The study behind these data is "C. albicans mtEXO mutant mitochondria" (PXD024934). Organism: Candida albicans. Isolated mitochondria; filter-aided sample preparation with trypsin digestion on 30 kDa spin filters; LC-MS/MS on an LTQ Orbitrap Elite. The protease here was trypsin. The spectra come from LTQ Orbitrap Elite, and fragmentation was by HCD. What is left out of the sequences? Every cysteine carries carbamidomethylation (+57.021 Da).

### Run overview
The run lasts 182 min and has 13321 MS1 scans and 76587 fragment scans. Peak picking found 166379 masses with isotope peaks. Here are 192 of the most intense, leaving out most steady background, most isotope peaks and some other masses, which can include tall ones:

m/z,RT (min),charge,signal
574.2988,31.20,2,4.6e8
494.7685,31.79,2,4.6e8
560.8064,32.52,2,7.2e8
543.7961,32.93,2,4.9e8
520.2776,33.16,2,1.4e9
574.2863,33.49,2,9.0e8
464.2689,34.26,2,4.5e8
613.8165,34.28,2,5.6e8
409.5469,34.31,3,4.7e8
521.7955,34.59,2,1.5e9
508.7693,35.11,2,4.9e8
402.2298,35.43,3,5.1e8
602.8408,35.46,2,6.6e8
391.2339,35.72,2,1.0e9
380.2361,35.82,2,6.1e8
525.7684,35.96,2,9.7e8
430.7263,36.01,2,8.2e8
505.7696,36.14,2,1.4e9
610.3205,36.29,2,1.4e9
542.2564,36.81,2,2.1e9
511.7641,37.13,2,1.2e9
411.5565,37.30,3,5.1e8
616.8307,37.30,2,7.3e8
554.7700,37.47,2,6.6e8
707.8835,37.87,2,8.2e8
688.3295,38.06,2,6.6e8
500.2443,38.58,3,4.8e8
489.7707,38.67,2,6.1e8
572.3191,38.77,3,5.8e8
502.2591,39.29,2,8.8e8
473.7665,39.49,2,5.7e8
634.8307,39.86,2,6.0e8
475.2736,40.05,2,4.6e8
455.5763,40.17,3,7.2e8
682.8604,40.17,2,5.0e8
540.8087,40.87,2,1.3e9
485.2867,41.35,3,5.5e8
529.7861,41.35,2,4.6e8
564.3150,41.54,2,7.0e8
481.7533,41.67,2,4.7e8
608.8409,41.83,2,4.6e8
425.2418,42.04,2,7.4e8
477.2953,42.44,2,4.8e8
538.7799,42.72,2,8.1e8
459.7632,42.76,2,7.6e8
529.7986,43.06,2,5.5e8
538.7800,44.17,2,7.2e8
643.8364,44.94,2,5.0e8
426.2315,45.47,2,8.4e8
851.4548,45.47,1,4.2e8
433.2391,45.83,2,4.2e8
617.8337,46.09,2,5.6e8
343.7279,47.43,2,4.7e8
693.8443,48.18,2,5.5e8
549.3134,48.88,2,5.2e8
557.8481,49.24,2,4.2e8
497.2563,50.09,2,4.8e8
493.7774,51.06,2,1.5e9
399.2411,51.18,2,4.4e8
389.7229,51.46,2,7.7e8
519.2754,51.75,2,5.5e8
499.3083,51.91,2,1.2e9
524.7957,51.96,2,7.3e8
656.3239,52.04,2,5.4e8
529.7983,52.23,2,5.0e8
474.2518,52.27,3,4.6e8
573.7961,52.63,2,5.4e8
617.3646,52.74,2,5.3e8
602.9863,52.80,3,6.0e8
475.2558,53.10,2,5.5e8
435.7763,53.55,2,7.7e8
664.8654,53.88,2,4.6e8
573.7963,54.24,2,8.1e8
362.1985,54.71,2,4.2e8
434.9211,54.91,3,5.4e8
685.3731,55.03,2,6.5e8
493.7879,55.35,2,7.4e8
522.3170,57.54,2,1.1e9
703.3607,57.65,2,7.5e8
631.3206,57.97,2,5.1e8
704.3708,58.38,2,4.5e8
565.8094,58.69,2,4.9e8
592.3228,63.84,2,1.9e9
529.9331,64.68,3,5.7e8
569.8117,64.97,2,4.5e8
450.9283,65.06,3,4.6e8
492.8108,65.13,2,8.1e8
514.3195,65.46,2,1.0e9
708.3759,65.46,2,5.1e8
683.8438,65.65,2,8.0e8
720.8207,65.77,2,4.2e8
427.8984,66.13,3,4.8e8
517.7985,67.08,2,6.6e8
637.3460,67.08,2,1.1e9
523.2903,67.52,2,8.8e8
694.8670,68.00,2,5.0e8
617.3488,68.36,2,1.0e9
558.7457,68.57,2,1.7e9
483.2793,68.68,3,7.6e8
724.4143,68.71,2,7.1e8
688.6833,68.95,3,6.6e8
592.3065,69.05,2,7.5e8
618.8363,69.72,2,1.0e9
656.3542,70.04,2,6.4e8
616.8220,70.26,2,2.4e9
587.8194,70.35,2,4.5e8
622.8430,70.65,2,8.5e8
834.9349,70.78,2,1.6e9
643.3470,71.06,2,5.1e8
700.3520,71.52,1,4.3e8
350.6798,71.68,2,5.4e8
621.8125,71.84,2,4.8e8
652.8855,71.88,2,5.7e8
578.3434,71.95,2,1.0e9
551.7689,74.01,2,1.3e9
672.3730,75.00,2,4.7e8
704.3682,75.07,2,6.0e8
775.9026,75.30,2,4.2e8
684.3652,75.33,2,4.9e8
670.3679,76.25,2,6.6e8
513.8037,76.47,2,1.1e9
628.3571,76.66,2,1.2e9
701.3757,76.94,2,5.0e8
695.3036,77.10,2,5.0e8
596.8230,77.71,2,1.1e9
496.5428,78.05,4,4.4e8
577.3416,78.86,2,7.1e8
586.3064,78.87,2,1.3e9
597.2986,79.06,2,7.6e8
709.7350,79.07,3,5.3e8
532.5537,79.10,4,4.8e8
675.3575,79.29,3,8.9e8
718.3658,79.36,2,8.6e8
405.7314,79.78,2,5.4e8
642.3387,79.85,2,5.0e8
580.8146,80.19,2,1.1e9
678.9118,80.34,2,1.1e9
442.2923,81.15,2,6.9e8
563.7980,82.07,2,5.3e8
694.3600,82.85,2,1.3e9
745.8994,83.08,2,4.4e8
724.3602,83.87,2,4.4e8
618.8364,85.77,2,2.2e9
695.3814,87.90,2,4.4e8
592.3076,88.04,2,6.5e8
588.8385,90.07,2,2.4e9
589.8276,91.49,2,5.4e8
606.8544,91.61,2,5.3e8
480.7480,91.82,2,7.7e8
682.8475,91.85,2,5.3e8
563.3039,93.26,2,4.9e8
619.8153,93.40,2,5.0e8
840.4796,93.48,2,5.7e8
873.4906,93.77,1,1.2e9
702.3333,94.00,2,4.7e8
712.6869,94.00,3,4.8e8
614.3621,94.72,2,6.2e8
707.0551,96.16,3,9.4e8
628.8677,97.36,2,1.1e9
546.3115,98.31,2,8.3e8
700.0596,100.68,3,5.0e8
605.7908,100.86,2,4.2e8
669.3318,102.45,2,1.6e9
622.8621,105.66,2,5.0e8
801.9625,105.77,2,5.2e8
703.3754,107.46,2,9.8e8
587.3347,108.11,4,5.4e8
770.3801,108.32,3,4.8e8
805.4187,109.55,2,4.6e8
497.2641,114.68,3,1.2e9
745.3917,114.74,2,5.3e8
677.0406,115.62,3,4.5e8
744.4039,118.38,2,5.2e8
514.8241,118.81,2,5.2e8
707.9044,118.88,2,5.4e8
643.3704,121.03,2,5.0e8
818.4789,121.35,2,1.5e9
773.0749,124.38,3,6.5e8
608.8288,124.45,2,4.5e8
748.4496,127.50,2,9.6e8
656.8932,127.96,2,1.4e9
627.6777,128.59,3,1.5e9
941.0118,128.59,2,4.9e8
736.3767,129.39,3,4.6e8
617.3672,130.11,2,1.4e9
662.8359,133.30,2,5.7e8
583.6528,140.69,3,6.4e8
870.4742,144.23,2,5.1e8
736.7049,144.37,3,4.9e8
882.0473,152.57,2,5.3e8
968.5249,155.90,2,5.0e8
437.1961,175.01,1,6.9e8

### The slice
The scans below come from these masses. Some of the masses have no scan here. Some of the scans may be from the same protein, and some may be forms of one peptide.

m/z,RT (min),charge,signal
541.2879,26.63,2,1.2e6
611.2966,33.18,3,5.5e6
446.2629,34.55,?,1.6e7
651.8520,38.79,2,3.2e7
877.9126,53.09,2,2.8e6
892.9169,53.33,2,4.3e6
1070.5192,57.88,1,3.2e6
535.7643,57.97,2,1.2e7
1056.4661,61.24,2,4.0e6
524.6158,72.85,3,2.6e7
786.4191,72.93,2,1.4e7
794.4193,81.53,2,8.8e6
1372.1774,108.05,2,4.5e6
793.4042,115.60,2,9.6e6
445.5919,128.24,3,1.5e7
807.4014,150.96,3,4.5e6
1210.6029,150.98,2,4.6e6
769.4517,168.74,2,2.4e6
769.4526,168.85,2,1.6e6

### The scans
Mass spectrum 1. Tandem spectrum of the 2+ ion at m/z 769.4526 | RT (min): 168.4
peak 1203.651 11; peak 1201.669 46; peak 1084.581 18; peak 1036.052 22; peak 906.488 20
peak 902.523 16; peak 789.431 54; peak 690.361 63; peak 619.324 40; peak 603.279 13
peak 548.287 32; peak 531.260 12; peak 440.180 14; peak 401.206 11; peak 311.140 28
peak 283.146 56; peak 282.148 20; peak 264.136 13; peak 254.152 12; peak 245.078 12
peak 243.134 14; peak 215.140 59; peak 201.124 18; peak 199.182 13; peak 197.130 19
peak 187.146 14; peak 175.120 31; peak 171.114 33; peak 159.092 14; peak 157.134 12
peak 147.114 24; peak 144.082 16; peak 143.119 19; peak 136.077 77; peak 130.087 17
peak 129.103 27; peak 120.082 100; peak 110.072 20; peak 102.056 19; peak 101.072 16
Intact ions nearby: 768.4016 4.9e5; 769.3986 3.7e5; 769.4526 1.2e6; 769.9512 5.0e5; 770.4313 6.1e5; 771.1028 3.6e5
Putative IDs: {"FYEVLDTAIILLK": "90%"}
Assigned peaks:
- imm(E), 102.056
- imm(F), 120.082
- y1-18, 129.103
- y1-17, 130.087
- imm(Y), 136.077
- y1, 147.114
- a2, 283.146
- b2, 311.140
- internal LDTA, 401.206
- b3, 440.180

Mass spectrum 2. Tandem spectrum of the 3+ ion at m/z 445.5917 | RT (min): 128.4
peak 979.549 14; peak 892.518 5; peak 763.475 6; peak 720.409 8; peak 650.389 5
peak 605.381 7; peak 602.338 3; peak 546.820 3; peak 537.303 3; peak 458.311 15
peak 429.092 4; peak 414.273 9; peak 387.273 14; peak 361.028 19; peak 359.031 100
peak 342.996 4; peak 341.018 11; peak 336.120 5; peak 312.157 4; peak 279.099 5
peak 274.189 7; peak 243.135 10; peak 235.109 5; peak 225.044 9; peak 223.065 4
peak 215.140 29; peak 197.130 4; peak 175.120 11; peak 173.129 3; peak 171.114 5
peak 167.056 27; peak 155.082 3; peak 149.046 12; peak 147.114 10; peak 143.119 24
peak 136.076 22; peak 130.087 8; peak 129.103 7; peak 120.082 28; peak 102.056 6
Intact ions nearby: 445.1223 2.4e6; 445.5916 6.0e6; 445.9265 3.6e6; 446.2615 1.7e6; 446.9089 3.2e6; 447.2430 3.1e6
Putative IDs: unassigned

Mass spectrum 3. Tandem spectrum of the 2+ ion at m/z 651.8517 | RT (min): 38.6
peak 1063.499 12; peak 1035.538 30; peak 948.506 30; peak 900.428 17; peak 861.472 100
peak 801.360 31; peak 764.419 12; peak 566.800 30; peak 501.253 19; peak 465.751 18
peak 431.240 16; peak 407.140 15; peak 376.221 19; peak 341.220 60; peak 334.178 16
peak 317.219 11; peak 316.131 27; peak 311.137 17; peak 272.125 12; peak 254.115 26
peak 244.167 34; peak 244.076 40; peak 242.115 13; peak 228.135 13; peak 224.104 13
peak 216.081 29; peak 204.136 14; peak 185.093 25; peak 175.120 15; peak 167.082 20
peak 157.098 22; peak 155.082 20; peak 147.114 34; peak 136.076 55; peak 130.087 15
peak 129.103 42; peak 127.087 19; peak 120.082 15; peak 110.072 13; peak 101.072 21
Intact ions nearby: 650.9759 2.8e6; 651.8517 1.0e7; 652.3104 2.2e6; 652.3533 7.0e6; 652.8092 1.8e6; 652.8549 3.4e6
Putative IDs: {"IGPSSPSTTVASAK": "99%"}
Assigned peaks:
- y1-18, 129.103
- y1-17, 130.087
- y1, 147.114
- internal GPS-18, 224.104
- internal GPS, 242.115
- internal PSS-18, 254.115
- internal PSS, 272.125
- y4, 376.221
- y9^2, 431.240
- y10-18^2, 465.751
- y12^2, 566.800
- y8, 764.419
- y9, 861.472
- y10, 948.506
- y11, 1035.538

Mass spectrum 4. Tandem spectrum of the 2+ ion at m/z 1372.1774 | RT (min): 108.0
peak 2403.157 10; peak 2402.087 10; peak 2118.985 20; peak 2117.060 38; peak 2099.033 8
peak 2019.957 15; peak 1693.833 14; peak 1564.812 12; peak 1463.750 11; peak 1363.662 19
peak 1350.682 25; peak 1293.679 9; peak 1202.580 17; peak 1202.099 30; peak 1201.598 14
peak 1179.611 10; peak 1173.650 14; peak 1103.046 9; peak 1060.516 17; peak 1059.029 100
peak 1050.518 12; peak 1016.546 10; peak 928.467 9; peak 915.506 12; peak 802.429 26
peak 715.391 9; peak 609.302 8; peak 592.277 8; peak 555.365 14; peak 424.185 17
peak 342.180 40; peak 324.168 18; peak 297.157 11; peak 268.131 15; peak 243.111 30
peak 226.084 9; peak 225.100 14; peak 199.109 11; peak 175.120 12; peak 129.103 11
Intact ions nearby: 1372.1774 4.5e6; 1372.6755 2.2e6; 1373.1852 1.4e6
Putative IDs: {"QNVPTSPPNDETLGNYTISCGPILR": "99%"}
Assigned peaks:
- y1, 175.120
- internal PT, 199.109
- b2-18, 225.100
- b2-17, 226.084
- b2, 243.111
- b3-18, 324.168
- b3, 342.180
- internal PPND, 424.185
- y5, 555.365
- b6-18, 609.302
- y6, 715.391
- y7, 802.429
- y8, 915.506
- y9, 1016.546
- y19-17^2, 1050.518
- y19^2, 1059.029
- y10, 1179.611
- y22^2, 1201.598
- y22^2 iso1, 1202.099
- y11, 1293.679
- y12, 1350.682
- precursor-17^2, 1363.662
- y13, 1463.750
- y14, 1564.812
- y15, 1693.833
- y18, 2019.957
- y19-18, 2099.033
- y19, 2117.060

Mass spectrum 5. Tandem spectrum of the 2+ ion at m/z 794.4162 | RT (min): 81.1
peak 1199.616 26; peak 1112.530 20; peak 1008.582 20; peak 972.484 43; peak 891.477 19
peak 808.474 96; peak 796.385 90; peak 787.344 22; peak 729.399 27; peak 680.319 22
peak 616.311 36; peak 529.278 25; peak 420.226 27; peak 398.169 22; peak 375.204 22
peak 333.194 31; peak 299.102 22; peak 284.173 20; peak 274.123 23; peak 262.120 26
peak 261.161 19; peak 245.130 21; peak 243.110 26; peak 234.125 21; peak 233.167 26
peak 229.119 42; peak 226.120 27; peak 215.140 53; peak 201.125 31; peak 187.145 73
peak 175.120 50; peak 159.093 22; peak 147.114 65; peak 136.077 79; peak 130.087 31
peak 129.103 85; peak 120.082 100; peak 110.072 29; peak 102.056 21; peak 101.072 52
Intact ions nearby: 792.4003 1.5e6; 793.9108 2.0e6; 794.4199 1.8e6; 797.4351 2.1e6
Putative IDs: {"FLQNLNEISPQER": "99%"}
Assigned peaks:
- imm(Q), 101.072
- imm(E), 102.056
- imm(F), 120.082
- y1, 175.120
- a2, 233.167
- b2, 261.161
- y4, 529.278
- y5, 616.311
- y6, 729.399
- y8, 972.484
- y10, 1199.616

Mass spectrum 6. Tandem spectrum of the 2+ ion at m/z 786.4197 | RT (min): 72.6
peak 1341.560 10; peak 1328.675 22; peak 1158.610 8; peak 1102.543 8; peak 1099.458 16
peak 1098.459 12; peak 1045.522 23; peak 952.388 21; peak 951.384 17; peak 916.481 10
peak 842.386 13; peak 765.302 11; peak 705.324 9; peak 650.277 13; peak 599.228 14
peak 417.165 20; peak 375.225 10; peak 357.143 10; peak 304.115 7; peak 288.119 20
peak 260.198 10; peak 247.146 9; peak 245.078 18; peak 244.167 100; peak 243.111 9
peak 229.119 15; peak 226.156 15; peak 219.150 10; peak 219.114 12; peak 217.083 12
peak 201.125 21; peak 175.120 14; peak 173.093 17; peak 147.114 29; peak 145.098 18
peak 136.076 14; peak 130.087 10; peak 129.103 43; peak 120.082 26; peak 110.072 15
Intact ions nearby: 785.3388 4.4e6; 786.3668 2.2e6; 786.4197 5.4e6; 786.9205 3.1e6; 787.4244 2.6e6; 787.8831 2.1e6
Putative IDs: {"KLDIFLHSVCDPK": "90%"}
Assigned peaks:
- imm(H), 110.072
- imm(F), 120.082
- y1-18, 129.103
- y1-17, 130.087
- y1, 147.114
- y2-18, 226.156
- y2, 244.167
- y6, 705.324
- y7, 842.386
- y9, 1102.543
- b11, 1328.675
Likely also present: VEGNAFWDSESGDR, 2+, precursor 784.84. Ions: y1 175.120, b2 229.119, y6 650.277, y7 765.302, y8 951.384, y9 1098.459

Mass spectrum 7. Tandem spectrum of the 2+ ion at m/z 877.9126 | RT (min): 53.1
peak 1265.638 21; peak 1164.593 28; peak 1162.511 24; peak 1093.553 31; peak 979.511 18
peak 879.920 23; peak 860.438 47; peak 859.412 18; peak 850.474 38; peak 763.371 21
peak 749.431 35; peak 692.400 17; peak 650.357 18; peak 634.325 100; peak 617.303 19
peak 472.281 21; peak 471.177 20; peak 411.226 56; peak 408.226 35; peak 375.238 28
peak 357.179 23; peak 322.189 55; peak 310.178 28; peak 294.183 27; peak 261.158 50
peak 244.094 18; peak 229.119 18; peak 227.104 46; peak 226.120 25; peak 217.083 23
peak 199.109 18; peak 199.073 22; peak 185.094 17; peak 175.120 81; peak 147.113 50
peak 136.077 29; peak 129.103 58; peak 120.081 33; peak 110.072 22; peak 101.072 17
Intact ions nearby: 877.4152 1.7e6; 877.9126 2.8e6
Putative IDs: {"DTDGTTANETGPAITYK": "99%"}
Assigned peaks:
- y1-18, 129.103
- imm(Y), 136.077
- y1, 147.113
- b2-18, 199.073
- b2, 217.083
- internal GPA, 226.120
- y2, 310.178
- y3, 411.226
- y6, 692.400
- y7, 749.431
- y8, 850.474
- y9, 979.511
- y10, 1093.553
- y11, 1164.593
- y12, 1265.638

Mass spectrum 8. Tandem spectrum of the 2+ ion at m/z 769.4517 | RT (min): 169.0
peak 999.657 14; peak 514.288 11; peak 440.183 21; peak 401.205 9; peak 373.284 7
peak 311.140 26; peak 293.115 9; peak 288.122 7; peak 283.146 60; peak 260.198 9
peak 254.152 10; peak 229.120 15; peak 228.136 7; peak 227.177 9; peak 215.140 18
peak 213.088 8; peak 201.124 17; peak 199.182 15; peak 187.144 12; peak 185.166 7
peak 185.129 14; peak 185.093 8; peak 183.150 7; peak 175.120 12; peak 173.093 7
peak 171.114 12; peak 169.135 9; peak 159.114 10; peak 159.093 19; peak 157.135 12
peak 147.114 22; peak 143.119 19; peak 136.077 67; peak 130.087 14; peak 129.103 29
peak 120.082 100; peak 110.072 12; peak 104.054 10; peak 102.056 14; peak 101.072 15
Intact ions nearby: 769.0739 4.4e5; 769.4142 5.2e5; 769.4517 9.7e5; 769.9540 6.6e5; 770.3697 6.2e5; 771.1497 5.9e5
Same precursor as scan 1. The peaks in common include that scan's b2, b3 and y1.
Putative IDs: {"FYEVLDTAIILLK": "99%"}
Assigned peaks:
- imm(E), 102.056
- imm(F), 120.082
- y1-18, 129.103
- y1-17, 130.087
- imm(Y), 136.077
- y1, 147.114
- internal AI-28, 157.135
- internal TA, 173.093
- internal AI, 185.129
- internal II-28, 199.182
- internal EV-28, 201.124
- internal II, 227.177
- internal EV, 229.120
- y2, 260.198
- a2, 283.146
- internal DTA, 288.122
- internal YE, 293.115
- b2, 311.140
- y3, 373.284
- internal LDTA, 401.205
- b3, 440.183
- y9, 999.657

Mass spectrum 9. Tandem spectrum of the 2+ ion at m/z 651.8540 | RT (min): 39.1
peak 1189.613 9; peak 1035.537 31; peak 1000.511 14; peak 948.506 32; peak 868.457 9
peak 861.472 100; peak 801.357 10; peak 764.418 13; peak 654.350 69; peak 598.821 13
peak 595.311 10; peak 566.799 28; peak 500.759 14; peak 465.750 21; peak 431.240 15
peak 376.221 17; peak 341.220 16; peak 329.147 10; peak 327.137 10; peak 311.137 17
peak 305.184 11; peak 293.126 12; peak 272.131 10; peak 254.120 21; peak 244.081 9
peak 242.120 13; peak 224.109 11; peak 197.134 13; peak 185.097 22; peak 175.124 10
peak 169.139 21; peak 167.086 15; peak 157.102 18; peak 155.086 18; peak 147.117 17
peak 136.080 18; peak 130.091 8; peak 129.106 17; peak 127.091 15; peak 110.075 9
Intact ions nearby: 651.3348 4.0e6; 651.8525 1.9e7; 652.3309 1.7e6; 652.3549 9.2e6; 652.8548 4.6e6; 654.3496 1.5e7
The same precursor as scan 3. The peaks in common include that scan's y4, y8, y9, y9^2, y10, y11 and y12^2.
Putative IDs: {"IGPSSPSTTVASAK": "99%"}
Assigned peaks:
- y3, 305.184
- internal GPSS, 329.147
- y4, 376.221
- y9^2, 431.240
- y10-18^2, 465.750
- y12^2, 566.799
- y13^2, 595.311
- y8, 764.418
- y9, 861.472
- y10, 948.506
- y11, 1035.537
- y13, 1189.613

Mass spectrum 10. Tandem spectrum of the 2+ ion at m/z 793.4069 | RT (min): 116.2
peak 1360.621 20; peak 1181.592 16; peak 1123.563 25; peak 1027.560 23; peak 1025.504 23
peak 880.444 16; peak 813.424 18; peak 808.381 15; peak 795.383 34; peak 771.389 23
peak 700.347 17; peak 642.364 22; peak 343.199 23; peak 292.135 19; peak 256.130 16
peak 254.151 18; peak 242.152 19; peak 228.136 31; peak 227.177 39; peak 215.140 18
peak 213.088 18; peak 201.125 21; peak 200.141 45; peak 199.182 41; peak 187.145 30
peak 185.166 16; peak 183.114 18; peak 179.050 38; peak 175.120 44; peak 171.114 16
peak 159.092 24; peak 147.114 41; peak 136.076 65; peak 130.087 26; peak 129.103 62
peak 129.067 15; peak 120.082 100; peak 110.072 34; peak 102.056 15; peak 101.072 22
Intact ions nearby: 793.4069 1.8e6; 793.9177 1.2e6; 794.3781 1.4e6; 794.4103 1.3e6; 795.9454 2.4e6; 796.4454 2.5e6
Putative IDs: no confident match

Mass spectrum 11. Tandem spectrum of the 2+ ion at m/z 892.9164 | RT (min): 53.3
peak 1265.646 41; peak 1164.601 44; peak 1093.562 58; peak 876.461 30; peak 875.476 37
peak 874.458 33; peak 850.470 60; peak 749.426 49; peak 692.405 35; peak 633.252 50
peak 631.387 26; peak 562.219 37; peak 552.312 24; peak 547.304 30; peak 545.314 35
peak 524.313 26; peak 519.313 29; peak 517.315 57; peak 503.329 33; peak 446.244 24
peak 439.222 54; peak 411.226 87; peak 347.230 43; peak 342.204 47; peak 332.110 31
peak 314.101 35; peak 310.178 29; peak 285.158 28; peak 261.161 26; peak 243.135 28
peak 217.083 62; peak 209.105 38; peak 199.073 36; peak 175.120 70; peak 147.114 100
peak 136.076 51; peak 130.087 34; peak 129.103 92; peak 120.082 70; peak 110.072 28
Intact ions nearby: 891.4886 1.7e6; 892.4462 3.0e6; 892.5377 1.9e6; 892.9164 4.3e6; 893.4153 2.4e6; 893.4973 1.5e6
Putative IDs: {"DTDSTTANETGPAITYK": "99%"}
Assigned peaks:
- y1-18, 129.103
- y1-17, 130.087
- imm(Y), 136.076
- y1, 147.114
- b2-18, 199.073
- b2, 217.083
- y2, 310.178
- b3-18, 314.101
- b3, 332.110
- y3, 411.226
- y4, 524.313
- y6, 692.405
- y7, 749.426
- y8, 850.470
- y10, 1093.562
- y11, 1164.601
- y12, 1265.646

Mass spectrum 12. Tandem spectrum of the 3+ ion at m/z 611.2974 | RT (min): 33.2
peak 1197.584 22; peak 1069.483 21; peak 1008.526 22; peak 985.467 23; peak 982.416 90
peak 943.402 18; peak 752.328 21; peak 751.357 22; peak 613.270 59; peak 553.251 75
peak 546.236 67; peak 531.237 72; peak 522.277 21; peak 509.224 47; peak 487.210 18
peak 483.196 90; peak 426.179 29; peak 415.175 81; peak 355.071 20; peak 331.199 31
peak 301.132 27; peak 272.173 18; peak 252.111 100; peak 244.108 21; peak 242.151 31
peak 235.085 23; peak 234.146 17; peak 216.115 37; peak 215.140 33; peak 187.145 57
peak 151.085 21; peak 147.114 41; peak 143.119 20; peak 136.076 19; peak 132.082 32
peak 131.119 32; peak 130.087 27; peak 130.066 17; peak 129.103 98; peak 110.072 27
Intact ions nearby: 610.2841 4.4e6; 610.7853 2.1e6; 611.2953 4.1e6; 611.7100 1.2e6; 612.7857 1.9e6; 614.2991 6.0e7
Putative IDs: unknown

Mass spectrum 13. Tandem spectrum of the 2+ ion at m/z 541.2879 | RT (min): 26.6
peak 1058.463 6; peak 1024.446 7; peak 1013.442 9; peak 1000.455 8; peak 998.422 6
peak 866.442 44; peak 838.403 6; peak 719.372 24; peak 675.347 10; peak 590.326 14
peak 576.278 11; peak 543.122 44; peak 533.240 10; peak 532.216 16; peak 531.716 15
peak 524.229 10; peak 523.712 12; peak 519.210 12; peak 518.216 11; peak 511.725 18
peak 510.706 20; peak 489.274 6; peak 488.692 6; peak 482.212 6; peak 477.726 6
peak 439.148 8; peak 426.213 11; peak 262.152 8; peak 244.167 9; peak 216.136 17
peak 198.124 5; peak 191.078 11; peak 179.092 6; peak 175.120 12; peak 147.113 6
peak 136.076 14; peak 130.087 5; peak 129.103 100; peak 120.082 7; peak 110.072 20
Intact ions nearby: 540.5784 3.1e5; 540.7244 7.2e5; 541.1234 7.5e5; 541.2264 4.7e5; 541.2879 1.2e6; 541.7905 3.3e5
Putative IDs: {"SKFETQVSR": "99%"}
Assigned peaks:
- imm(F), 120.082
- y1, 175.120
- b2-18, 198.124
- b2, 216.136
- y2, 262.152
- y4, 489.274
- b5-17, 576.278
- y5, 590.326
- y6, 719.372
- y7, 866.442

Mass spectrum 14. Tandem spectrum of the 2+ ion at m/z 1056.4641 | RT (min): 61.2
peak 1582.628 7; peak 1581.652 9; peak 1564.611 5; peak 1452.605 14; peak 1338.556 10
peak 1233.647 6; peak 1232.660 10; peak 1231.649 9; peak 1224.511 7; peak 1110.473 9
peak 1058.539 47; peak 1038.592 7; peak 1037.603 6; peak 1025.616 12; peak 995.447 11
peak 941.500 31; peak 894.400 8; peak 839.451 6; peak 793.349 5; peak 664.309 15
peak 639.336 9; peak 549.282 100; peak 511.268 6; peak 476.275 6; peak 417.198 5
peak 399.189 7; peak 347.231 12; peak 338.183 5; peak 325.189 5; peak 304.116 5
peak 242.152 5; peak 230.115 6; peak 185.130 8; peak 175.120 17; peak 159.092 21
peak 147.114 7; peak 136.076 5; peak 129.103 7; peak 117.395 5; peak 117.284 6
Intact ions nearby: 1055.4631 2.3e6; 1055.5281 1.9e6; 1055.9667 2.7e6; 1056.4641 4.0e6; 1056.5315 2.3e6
Putative IDs: {"LAGTWENNNDTTEDPNYR at M+2": "99%"}
Assigned peaks:
- imm(Y), 136.076
- imm(W), 159.092
- y1, 175.120
- b2, 185.130
- internal AGT, 230.115
- b3, 242.152
- b4-18, 325.189
- y2, 338.183
- b5-18, 511.268
- y4, 549.282
- y5, 664.309
- y6, 793.349
- y7, 894.400
- y8, 995.447
- y9, 1110.473
- y10, 1224.511
- y11, 1338.556
- y12, 1452.605
- y13-17, 1564.611
- y13, 1581.652

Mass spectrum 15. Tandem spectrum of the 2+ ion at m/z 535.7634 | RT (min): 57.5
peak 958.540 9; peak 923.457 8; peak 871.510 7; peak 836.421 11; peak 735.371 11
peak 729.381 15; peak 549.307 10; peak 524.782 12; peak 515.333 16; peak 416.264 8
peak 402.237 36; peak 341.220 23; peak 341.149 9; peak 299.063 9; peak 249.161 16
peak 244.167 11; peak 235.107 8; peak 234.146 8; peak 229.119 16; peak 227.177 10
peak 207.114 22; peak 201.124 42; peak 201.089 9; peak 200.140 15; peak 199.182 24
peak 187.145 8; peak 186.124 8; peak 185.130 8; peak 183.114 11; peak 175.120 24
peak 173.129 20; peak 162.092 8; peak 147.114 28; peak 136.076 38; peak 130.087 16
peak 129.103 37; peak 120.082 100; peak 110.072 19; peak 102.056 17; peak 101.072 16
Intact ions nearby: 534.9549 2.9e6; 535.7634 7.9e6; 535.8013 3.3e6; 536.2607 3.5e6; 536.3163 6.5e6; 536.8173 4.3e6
Putative IDs: {"FSTGEFPGTK": "99%"}
Assigned peaks:
- imm(E), 102.056
- imm(F), 120.082
- y1-18, 129.103
- y1-17, 130.087
- y1, 147.114
- a2, 207.114
- b2, 235.107
- y4, 402.237
- y5, 549.307
- y7, 735.371
- y8, 836.421
- y9, 923.457
Likely also present: LSENIVIQR, 2+, precursor 536.31. Ions: y1 175.120, b2 201.124, y3 416.264, y4 515.333, y7 871.510, y8 958.540

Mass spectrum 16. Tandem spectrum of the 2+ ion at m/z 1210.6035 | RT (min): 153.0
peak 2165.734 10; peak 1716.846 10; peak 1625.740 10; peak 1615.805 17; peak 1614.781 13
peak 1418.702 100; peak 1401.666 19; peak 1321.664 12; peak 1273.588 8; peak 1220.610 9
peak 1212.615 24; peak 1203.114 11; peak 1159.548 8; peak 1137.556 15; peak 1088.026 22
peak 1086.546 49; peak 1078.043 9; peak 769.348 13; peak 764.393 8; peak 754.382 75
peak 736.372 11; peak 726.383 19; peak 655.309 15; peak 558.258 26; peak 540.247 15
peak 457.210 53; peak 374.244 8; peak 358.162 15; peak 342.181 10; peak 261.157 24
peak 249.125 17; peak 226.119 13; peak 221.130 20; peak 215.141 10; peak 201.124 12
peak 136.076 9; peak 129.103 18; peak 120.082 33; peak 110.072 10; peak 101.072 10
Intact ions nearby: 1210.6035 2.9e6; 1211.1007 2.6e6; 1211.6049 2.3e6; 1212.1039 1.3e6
Putative IDs: {"TFPPFDTPVPPSPFENEFLNK": "90%"}
Assigned peaks:
- imm(F), 120.082
- y1-18, 129.103
- a2, 221.130
- b2, 249.125
- y2, 261.157
- internal FPP, 342.181
- y3, 374.244
- internal PPFD, 457.210
- internal PPFDT, 558.258
- internal PPFDTP, 655.309
- y6, 764.393
- y19-17^2, 1078.043
- y19^2, 1086.546
- y9, 1137.556
- y11, 1321.664
- y12-17, 1401.666
- y12, 1418.702

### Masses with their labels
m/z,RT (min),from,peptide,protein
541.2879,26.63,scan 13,SKFETQVSR,Protein kinase domain-containing protein (A0A1D8PDD9)
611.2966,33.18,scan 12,unknown,-
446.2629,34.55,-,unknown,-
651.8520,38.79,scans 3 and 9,IGPSSPSTTVASAK,PhoD-like phosphatase domain-containing protein (A0A1D8PP33)
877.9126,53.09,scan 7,DTDGTTANETGPAITYK,PhoD-like phosphatase domain-containing protein (A0A1D8PP33)
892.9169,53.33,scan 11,DTDSTTANETGPAITYK,a variant or close relative of PhoD-like phosphatase domain-containing protein (A0A1D8PP33)
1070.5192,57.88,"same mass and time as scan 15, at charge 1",FSTGEFPGTK,PhoD-like phosphatase domain-containing protein (A0A1D8PP33)
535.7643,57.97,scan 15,FSTGEFPGTK,PhoD-like phosphatase domain-containing protein (A0A1D8PP33)
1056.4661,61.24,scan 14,LAGTWENNNDTTEDPNYR at M+2,PhoD-like phosphatase domain-containing protein (A0A1D8PP33)
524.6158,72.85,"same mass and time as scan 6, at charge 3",KLDIFLHSVCDPK,Elongation of fatty acids protein (Q5AN96)
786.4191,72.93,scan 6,KLDIFLHSVCDPK,Elongation of fatty acids protein (Q5AN96)
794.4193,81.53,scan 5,FLQNLNEISPQER,Protein kinase domain-containing protein (A0A1D8PDD9)
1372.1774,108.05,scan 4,QNVPTSPPNDETLGNYTISCGPILR,PhoD-like phosphatase domain-containing protein (A0A1D8PP33)
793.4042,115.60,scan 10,unknown,-
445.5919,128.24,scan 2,unknown,-
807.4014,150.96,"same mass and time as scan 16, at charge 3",TFPPFDTPVPPSPFENEFLNK,Elongation of fatty acids protein (Q5AN96)
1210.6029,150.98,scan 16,TFPPFDTPVPPSPFENEFLNK,Elongation of fatty acids protein (Q5AN96)
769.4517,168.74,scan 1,FYEVLDTAIILLK,Elongation of fatty acids protein (Q5AN96)
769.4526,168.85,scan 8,FYEVLDTAIILLK,Elongation of fatty acids protein (Q5AN96)

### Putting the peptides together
- Scans 1, 6, 8 and 16: 3 peptides of Elongation of fatty acids protein (CAALFM_C305280CA, Q5AN96). These scans cover residues 15-35, 157-169 and 198-210 of its 353 residues.
- Scans 3, 4, 7, 9, 11, 14 and 15: 6 peptides of PhoD-like phosphatase domain-containing protein (CAALFM_C504950CA, A0A1D8PP33) or of its close relatives.
- Scans 5 and 13: 2 peptides of Protein kinase domain-containing protein (CAALFM_C104780CA, A0A1D8PDD9). These scans cover residues 50-58 and 178-190 of its 885 residues.